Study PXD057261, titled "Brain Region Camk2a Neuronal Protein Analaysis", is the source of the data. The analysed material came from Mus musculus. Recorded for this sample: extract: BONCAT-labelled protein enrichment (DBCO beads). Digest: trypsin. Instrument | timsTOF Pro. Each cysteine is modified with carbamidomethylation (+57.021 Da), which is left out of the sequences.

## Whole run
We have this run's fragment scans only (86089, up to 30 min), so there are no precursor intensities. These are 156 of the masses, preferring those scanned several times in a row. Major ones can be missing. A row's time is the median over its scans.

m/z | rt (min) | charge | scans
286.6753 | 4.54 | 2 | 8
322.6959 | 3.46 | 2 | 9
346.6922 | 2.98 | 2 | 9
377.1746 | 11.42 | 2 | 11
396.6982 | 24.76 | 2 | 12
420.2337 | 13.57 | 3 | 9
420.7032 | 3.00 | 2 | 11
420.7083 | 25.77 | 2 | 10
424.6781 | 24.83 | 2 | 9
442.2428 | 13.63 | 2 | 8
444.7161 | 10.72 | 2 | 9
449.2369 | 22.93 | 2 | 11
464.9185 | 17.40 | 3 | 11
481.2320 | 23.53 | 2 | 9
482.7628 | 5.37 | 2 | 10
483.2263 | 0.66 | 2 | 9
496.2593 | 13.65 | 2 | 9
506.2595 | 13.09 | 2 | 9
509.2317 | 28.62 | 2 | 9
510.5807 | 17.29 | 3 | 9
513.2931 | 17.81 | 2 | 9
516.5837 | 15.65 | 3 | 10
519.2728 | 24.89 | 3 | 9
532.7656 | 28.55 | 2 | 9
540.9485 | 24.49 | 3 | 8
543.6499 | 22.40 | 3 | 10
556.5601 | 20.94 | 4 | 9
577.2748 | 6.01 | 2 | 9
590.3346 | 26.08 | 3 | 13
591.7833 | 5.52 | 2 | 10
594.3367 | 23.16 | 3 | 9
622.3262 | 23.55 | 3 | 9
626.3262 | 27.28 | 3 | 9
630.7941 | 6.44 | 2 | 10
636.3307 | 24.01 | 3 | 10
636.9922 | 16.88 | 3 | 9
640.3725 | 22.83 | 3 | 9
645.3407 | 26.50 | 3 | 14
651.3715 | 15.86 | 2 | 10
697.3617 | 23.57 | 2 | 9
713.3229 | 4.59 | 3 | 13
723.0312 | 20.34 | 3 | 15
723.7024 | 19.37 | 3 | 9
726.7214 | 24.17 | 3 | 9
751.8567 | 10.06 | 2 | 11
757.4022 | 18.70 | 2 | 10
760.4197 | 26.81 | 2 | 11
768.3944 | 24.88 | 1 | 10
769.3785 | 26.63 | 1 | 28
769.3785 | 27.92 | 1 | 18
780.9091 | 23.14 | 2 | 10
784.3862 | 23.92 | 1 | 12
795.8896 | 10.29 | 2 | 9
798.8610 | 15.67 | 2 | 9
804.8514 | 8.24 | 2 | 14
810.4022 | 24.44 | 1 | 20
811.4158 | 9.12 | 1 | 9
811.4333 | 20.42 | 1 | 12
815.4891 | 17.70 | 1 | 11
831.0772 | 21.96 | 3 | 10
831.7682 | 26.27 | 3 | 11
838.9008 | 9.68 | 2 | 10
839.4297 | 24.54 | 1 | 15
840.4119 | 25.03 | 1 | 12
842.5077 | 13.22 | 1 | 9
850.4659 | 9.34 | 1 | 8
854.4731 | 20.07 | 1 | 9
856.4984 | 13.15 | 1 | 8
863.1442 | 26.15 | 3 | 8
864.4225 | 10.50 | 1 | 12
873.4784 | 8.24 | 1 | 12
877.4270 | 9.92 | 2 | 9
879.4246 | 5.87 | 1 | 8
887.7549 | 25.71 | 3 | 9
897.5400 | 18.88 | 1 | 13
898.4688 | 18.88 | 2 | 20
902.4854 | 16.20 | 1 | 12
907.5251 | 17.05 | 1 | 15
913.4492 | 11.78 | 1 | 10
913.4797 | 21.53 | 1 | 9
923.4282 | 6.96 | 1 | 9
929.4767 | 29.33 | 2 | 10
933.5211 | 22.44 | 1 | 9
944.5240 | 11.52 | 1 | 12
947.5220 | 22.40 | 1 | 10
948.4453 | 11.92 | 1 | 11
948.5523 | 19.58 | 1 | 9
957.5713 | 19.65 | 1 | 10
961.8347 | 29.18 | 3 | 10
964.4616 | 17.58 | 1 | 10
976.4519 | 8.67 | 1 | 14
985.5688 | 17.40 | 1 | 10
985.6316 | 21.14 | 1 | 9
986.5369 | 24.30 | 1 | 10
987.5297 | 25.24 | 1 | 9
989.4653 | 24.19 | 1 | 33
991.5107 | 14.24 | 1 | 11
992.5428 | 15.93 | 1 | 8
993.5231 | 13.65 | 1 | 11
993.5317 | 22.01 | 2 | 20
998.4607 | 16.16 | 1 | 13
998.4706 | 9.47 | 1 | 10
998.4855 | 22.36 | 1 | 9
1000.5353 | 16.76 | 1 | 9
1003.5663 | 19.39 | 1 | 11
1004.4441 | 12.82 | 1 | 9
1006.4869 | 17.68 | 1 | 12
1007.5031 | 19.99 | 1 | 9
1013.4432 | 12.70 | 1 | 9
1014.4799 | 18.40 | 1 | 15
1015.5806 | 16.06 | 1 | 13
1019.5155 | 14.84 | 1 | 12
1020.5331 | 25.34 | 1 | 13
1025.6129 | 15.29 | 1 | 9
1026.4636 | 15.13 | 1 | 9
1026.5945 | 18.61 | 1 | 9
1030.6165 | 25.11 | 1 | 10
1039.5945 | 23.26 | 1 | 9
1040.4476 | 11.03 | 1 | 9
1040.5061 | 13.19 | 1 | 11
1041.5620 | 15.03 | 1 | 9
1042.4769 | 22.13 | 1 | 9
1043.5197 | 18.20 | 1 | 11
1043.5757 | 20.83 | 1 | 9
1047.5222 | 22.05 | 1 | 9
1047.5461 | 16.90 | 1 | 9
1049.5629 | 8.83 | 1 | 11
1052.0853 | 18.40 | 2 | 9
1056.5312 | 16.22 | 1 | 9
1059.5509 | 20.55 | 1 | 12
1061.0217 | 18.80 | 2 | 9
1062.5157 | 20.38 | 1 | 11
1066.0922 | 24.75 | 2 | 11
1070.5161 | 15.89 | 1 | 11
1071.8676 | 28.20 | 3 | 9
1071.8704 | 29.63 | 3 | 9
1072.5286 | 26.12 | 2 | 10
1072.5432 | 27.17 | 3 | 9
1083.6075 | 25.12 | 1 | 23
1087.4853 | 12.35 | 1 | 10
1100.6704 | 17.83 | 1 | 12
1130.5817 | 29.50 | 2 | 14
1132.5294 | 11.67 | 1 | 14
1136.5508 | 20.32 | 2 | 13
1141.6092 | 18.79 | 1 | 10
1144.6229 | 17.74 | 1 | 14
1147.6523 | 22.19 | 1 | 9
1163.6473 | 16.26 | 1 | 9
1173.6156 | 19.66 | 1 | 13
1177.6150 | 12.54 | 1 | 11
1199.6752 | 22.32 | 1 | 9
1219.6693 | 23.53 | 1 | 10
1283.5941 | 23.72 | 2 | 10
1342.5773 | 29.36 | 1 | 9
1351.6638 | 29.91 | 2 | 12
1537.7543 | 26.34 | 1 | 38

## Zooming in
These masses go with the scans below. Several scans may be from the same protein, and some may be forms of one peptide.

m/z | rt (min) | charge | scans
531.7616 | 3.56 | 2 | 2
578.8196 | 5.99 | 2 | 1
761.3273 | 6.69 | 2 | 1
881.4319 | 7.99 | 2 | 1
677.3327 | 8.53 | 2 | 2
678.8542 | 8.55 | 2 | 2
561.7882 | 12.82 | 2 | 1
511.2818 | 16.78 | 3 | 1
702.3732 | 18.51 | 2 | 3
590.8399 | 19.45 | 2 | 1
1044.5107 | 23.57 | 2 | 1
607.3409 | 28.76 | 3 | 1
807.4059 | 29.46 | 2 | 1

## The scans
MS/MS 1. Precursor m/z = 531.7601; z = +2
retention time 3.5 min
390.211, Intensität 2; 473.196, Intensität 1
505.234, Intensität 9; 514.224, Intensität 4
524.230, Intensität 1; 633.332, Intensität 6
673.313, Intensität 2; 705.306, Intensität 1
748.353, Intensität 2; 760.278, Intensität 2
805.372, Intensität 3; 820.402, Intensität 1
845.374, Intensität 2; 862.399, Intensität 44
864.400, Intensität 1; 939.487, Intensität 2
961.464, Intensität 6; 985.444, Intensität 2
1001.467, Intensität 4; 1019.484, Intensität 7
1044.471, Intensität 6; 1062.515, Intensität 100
Top candidate: VTNDKSNER [99%]
Peaks accounted for: {"y4": 505.23, "y5": 633.33, "y6": 748.35, "y7-NH3": 845.37, "y7": 862.40, "precursor": 1062.52}

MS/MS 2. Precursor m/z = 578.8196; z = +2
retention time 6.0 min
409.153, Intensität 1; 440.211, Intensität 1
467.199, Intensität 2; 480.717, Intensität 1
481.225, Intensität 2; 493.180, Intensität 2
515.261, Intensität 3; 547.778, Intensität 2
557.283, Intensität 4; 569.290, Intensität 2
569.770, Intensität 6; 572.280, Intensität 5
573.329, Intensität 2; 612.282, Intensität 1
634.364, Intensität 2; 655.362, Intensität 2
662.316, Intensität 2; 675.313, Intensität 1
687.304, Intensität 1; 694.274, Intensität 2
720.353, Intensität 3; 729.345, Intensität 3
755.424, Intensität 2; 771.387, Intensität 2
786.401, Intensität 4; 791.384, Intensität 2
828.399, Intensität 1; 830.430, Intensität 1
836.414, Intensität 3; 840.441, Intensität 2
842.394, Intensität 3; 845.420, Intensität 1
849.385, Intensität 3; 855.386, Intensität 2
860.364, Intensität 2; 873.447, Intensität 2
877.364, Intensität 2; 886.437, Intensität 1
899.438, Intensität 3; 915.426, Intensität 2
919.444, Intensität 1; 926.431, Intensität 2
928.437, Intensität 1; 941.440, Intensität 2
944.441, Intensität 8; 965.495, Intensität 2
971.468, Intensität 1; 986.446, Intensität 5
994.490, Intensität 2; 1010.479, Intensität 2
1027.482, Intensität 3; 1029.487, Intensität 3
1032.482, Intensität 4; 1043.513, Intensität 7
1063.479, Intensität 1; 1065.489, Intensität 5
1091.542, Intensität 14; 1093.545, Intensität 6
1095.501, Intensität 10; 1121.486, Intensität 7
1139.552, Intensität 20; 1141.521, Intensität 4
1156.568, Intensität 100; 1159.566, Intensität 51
Top candidate: unassigned

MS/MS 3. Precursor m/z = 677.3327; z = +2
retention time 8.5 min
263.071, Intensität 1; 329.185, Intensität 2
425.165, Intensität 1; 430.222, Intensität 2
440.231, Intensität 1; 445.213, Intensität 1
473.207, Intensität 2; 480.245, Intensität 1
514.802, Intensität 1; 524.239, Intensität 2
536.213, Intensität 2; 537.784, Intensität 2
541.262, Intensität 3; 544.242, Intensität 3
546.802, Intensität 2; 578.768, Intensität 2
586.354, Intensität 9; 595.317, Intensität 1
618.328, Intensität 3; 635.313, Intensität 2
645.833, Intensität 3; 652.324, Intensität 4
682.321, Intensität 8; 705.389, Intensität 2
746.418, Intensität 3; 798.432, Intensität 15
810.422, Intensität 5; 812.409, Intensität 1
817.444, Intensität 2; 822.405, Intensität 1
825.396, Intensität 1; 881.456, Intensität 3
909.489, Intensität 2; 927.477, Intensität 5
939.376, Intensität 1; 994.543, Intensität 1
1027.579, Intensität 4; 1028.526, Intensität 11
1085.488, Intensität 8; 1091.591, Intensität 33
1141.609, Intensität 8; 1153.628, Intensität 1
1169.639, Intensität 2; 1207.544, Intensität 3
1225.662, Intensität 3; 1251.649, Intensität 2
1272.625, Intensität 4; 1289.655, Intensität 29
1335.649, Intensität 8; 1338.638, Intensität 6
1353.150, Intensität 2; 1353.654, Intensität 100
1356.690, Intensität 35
Top candidate: M(+15.99)DPLAKPM(+15.99)QYK [99%]
Peaks accounted for: {"b2": 263.07, "a4": 445.21, "b4": 473.21, "b5-CH4SO": 480.25, "y9-NH3²⁺": 537.78, "b5": 544.24, "y5-CH4SO": 618.33, "y5": 682.32, "b7-CH4SO": 705.39, "y6-CH4SO": 746.42, "y6": 810.42, "y7": 881.46, "y8": 994.54, "y9": 1091.59, "b10": 1207.54, "precursor": 1353.65}

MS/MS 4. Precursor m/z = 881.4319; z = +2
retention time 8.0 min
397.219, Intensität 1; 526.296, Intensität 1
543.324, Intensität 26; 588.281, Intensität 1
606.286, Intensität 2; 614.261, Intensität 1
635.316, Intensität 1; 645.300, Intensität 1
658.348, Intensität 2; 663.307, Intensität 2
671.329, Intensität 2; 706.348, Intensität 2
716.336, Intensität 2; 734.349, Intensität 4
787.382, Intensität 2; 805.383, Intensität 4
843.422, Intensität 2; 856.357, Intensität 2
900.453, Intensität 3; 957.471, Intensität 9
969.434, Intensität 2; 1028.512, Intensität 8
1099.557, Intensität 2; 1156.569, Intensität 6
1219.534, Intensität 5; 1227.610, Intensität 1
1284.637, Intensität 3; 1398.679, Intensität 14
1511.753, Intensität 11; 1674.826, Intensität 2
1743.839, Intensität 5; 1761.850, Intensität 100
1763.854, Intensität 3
Top candidate: SYLGGGAGAAGGGGADPGNKK [99%]
Peaks accounted for: {"int PGNK": 397.22, "y5-NH3": 526.30, "y5": 543.32, "b7-H2O": 588.28, "b7": 606.29, "a8": 635.32, "b8-H2O": 645.30, "y6": 658.35, "b8": 663.31, "y17²⁺": 671.33, "a9": 706.35, "b9-H2O": 716.34, "b9": 734.35, "b10-H2O": 787.38, "b10": 805.38, "y9": 843.42, "y10": 900.45, "y11": 957.47, "y12": 1028.51, "y13": 1099.56, "y14": 1156.57, "b16": 1219.53, "y15": 1227.61, "y16": 1284.64, "y18": 1398.68, "y19": 1511.75, "y20": 1674.83, "precursor": 1761.85}

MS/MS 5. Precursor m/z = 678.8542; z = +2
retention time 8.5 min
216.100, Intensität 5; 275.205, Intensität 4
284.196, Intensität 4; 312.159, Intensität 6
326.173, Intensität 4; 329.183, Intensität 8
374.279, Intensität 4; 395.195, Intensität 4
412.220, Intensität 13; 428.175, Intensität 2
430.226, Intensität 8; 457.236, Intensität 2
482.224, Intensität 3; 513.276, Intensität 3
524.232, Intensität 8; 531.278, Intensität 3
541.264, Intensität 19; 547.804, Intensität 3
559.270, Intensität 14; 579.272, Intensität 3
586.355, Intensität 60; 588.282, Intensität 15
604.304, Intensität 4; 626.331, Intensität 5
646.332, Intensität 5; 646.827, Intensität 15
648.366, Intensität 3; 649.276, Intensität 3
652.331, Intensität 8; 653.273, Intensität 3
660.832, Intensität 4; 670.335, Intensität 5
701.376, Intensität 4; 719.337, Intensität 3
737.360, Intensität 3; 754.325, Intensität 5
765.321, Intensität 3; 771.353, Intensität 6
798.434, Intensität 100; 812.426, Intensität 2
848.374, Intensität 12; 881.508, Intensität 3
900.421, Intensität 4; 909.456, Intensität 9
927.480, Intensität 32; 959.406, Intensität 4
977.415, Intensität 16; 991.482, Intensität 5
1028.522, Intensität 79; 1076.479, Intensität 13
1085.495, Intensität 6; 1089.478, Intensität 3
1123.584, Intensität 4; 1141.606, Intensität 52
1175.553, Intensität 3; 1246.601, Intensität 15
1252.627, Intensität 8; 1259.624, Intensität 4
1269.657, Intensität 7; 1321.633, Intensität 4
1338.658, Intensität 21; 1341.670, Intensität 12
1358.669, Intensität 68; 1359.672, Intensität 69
Top candidate: SQITEPDPDVKK [99%]
Peaks accounted for: {"b2": 216.10, "y2": 275.21, "b3-NH3": 312.16, "b3": 329.18, "y3": 374.28, "b4-H2O": 412.22, "b4": 430.23, "int PDPDV": 524.23, "a5": 531.28, "b5-H2O": 541.26, "b5": 559.27, "y5": 586.36, "y11-H2O²⁺": 626.33, "int PDPDVK": 652.33, "precursor-NH3²⁺": 670.34, "y6": 701.38, "b7-NH3": 754.33, "b7": 771.35, "y7": 798.43, "y8-H2O": 909.46, "y8": 927.48, "y9": 1028.52, "y10-H2O": 1123.58, "y10": 1141.61, "y11-NH3": 1252.63, "y11": 1269.66}

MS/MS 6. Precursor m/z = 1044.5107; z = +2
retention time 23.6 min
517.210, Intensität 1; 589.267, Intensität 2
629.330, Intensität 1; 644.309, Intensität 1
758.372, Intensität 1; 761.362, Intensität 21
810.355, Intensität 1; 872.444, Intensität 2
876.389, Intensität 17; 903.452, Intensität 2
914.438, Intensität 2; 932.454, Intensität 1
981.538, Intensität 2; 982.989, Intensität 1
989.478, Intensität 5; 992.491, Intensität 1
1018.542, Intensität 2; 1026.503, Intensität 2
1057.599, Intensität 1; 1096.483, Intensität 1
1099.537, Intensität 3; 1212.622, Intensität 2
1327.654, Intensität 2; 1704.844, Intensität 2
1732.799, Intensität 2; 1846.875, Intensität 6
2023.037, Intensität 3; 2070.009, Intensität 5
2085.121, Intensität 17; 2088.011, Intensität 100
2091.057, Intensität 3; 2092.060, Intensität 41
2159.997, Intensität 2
Top candidate: IELLCQDQVLDPNM(+15.99)DLR [90%]
Peaks accounted for: {"int LCQD": 517.21, "b5": 629.33, "y6": 761.36, "y13²⁺": 810.36, "y7": 876.39, "y15-H2O²⁺": 914.44, "y8": 989.48, "b9": 1099.54, "b10": 1212.62, "b11": 1327.65, "y14": 1732.80, "precursor": 2088.01}

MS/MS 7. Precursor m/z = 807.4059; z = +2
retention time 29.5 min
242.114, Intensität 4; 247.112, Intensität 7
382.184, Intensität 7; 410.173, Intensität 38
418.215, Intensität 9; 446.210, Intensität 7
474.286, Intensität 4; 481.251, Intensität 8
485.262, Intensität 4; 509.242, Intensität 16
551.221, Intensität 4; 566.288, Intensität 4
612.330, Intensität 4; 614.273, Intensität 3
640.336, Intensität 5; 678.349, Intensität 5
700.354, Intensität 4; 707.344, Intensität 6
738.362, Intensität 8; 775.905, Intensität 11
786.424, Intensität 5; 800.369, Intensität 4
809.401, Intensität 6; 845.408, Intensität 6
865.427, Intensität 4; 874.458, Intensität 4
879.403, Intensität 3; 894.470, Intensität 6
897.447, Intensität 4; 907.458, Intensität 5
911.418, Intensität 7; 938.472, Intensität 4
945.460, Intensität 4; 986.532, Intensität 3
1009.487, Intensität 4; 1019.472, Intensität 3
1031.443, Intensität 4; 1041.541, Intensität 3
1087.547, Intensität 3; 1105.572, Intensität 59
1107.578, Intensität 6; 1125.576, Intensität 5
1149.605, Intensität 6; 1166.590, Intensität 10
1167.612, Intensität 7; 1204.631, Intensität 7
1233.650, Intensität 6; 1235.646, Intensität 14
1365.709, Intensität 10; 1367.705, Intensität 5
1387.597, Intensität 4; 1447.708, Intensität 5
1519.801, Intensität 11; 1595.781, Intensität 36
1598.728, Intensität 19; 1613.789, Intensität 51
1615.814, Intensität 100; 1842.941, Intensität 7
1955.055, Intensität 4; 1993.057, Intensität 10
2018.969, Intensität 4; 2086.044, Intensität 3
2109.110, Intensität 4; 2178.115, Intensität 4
Top candidate: M(+15.99)VYVPNWFSVDLK [90%]
Peaks accounted for: {"b2": 247.11, "a3": 382.18, "b3": 410.17, "y4": 474.29, "b4": 509.24, "y7": 894.47, "y9-H2O": 1087.55, "y9": 1105.57, "y10": 1204.63, "y11": 1367.71}

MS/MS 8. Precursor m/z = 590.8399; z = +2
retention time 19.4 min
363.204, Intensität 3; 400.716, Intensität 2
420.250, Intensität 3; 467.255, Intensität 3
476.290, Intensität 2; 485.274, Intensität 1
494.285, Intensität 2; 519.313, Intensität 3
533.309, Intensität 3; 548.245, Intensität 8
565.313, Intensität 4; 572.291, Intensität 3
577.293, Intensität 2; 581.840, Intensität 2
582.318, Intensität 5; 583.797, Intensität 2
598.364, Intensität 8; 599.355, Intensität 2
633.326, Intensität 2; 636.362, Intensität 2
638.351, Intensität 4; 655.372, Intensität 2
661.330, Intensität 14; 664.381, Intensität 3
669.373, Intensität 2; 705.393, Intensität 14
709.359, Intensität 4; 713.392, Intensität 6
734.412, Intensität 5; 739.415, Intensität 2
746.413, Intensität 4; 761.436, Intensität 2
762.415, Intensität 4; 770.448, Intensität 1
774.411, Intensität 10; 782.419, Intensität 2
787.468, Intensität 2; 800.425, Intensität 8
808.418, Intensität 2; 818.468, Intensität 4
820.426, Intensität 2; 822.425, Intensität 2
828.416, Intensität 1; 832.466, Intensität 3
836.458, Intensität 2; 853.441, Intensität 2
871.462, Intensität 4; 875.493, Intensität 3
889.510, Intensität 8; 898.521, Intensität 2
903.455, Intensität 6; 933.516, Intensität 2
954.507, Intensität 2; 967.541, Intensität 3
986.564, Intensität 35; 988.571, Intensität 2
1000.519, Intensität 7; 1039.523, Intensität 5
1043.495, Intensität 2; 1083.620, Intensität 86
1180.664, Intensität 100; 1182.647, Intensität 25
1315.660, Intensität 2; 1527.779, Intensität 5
Top candidate: PPPAIWVATTK [99%]
Peaks accounted for: {"b4": 363.20, "y4": 420.25, "b5": 476.29, "y9-NH3²⁺": 485.27, "y5": 519.31, "y10-H2O²⁺": 533.31, "int PPAIW": 565.31, "precursor-H2O²⁺": 581.84, "precursor-NH3²⁺": 582.32, "int PPAIWV": 664.38, "y6": 705.39, "b7": 761.44, "y7": 818.47, "b8": 832.47, "y8": 889.51, "b9": 933.52, "y9": 986.56, "y10": 1083.62, "precursor": 1180.66}

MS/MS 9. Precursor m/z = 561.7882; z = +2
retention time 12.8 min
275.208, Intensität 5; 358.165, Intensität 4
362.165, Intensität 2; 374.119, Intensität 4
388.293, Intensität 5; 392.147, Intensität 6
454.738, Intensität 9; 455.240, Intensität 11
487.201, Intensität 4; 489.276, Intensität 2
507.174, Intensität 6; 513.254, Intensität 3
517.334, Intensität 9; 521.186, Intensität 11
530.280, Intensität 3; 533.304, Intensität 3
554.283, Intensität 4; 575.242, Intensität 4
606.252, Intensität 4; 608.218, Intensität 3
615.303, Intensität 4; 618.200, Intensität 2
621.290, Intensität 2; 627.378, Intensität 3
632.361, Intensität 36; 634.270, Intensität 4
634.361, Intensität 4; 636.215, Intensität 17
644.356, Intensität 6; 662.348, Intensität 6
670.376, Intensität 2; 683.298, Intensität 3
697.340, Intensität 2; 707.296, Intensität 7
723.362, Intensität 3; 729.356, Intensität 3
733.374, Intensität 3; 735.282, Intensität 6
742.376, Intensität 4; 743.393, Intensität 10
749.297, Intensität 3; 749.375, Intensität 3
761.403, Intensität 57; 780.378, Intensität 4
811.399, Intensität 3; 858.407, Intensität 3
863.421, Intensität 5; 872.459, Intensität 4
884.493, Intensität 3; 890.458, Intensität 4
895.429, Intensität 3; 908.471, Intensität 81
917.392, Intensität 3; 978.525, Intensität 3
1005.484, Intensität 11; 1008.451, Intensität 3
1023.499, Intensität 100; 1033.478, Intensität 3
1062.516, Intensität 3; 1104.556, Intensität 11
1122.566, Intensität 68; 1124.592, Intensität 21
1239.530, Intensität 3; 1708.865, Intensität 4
Top candidate: VDFEDEIKK [99%]
Peaks accounted for: {"y2": 275.21, "int EDE": 374.12, "y3": 388.29, "int DFE": 392.15, "y7²⁺": 454.74, "int EDEI": 487.20, "int DFED": 507.17, "y4": 517.33, "int FEDE": 521.19, "y5": 632.36, "b6": 735.28, "y6-H2O": 743.39, "y6": 761.40, "y7-H2O": 890.46, "y7": 908.47, "y8-H2O": 1005.48, "y8": 1023.50, "precursor": 1122.57}

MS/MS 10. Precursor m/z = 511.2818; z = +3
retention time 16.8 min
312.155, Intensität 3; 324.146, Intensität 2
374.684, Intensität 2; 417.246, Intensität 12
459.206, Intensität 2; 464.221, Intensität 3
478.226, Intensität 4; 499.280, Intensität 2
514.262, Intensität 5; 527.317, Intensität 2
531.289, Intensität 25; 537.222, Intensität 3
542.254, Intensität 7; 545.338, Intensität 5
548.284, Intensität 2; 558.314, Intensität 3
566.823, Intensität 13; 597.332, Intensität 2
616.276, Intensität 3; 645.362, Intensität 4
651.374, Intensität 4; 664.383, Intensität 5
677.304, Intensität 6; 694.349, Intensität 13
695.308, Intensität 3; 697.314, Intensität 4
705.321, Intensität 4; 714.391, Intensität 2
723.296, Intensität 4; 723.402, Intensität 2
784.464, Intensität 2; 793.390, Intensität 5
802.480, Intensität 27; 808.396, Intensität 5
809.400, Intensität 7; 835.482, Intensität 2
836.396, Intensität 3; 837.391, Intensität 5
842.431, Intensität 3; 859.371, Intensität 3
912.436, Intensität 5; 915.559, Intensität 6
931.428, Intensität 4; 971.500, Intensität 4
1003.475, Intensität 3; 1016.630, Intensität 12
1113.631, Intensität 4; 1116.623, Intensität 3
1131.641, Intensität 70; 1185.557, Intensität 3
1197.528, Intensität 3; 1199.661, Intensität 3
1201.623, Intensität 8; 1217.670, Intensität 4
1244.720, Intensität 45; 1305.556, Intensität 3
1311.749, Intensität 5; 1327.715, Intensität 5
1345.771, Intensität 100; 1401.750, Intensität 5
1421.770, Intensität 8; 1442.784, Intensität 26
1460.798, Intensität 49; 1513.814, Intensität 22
Top candidate: ADTIDTIEKEIRK [99%]
Peaks accounted for: {"int DTIE": 459.21, "y4": 545.34, "y11-H2O²⁺": 664.38, "y6-H2O": 784.46, "y6": 802.48, "y7": 915.56, "y9-H2O": 1113.63, "y9": 1131.64, "y10": 1244.72, "y11": 1345.77, "y12-H2O": 1442.78, "y12": 1460.80}

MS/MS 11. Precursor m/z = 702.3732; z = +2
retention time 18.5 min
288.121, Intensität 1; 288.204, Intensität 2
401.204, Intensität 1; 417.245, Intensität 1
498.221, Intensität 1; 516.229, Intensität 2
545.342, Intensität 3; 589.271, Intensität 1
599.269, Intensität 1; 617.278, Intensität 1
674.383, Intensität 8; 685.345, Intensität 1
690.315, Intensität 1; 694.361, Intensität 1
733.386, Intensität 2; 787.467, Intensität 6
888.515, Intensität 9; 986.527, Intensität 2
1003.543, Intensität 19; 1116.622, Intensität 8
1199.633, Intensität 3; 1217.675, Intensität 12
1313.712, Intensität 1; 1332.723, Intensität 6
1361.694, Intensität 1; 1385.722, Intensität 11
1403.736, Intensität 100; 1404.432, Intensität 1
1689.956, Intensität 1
Relative to scan 10, the neutral mass is about 128.09 Da lighter. Shifted by that mass: that scan's y4 to 417.25 (y3 here), y6 to 674.38 (y5 here), y7 to 787.47 (y6 here), y9 to 1003.54 (y8 here), y10 to 1116.62 (y9 here).
Top candidate: ADTIDTIEKEIR [99%]
Peaks accounted for: {"b3": 288.12, "y2": 288.20, "b4": 401.20, "y3": 417.25, "b5-H2O": 498.22, "b5": 516.23, "y4": 545.34, "b6-H2O": 599.27, "b6": 617.28, "y5": 674.38, "y6": 787.47, "y7": 888.52, "y8-NH3": 986.53, "y8": 1003.54, "y9": 1116.62, "y10": 1217.68, "precursor": 1403.74}

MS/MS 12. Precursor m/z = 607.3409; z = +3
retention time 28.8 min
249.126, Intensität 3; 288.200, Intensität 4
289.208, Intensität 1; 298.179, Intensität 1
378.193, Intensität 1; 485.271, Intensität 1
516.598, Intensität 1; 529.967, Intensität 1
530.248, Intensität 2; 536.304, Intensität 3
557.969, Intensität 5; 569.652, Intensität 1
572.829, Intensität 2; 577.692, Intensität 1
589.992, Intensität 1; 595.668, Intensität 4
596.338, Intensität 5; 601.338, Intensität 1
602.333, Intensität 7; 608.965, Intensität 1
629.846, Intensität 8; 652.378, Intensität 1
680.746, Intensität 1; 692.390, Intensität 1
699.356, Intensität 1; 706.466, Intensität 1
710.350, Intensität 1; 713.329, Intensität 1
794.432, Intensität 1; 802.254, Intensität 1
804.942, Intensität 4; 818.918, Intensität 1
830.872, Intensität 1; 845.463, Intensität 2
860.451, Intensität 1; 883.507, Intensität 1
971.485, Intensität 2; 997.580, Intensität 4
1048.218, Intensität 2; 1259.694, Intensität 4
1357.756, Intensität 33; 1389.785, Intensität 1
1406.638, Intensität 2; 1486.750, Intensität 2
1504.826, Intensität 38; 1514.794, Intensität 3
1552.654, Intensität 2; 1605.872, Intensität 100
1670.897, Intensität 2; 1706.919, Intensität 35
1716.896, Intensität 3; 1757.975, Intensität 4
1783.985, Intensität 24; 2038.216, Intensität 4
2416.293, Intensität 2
Top candidate: LTTFVNFPLRDLDLR [99%]
Peaks accounted for: {"y2": 288.20, "b3-H2O": 298.18, "y9²⁺": 572.83, "precursor-H2O³⁺": 601.34, "y10²⁺": 629.85, "y13-H2O²⁺": 794.43, "y7-NH3": 883.51, "y8": 997.58, "y11": 1357.76, "y12": 1504.83, "b13-H2O": 1514.79, "y13": 1605.87, "y14": 1706.92}

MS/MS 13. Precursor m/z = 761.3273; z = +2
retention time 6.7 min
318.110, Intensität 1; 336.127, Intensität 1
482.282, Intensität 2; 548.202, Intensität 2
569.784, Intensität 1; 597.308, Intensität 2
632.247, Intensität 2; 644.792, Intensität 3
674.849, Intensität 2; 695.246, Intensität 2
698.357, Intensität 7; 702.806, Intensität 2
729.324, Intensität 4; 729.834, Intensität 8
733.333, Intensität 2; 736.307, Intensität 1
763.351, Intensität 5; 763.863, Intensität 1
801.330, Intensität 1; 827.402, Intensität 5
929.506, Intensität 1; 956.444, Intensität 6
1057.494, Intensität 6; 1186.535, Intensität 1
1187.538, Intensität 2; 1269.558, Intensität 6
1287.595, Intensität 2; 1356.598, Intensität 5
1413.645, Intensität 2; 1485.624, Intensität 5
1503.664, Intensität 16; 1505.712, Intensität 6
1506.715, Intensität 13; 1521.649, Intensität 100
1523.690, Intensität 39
Top candidate: M(+15.99)STETEETDGHLR [99%]
Peaks accounted for: {"b3-H2O": 318.11, "b3": 336.13, "y4": 482.28, "b5-H2O": 548.20, "y5": 597.31, "b6": 695.25, "y6": 698.36, "y7": 827.40, "y8": 956.44, "y9": 1057.49, "y10": 1186.54, "y10 isotope": 1187.54, "y11-H2O": 1269.56, "y11": 1287.60, "y12-H2O": 1356.60, "precursor": 1521.65}

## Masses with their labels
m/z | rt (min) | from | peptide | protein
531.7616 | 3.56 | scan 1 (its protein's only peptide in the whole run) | VTNDKSNER | Abca14 (rests on one peptide)
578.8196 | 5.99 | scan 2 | unassigned | -
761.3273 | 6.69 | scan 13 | M(+15.99)STETEETDGHLR | Usp15
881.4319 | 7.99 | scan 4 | SYLGGGAGAAGGGGADPGNKK | Yy1
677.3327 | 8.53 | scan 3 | M(+15.99)DPLAKPM(+15.99)QYK | Usp15
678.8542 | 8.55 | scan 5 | SQITEPDPDVKK | Impact
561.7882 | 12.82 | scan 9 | VDFEDEIKK | Wdr48
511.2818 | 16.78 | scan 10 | ADTIDTIEKEIRK | Usp15
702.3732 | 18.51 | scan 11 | ADTIDTIEKEIR | Usp15
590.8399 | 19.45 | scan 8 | PPPAIWVATTK | Wdr48
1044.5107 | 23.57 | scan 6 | IELLCQDQVLDPNM(+15.99)DLR | Wdr48
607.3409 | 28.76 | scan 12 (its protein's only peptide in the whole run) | LTTFVNFPLRDLDLR | Usp2 (rests on one peptide)
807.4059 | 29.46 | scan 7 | M(+15.99)VYVPNWFSVDLK | Wdr48

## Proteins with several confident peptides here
- Scans 3, 10, 11 and 13: 4 peptides of Ubiquitin carboxyl-terminal hydrolase 15 (Usp15, Q8R5H1). These scans cover residues 155-167, 483-493 and 620-632 of its 981 residues.
- Scans 6, 7, 8 and 9: 4 peptides of WD repeat-containing protein 48 (Wdr48, Q8BH57). These scans cover residues 308-318, 401-409, 413-425 and 638-654 of its 676 residues.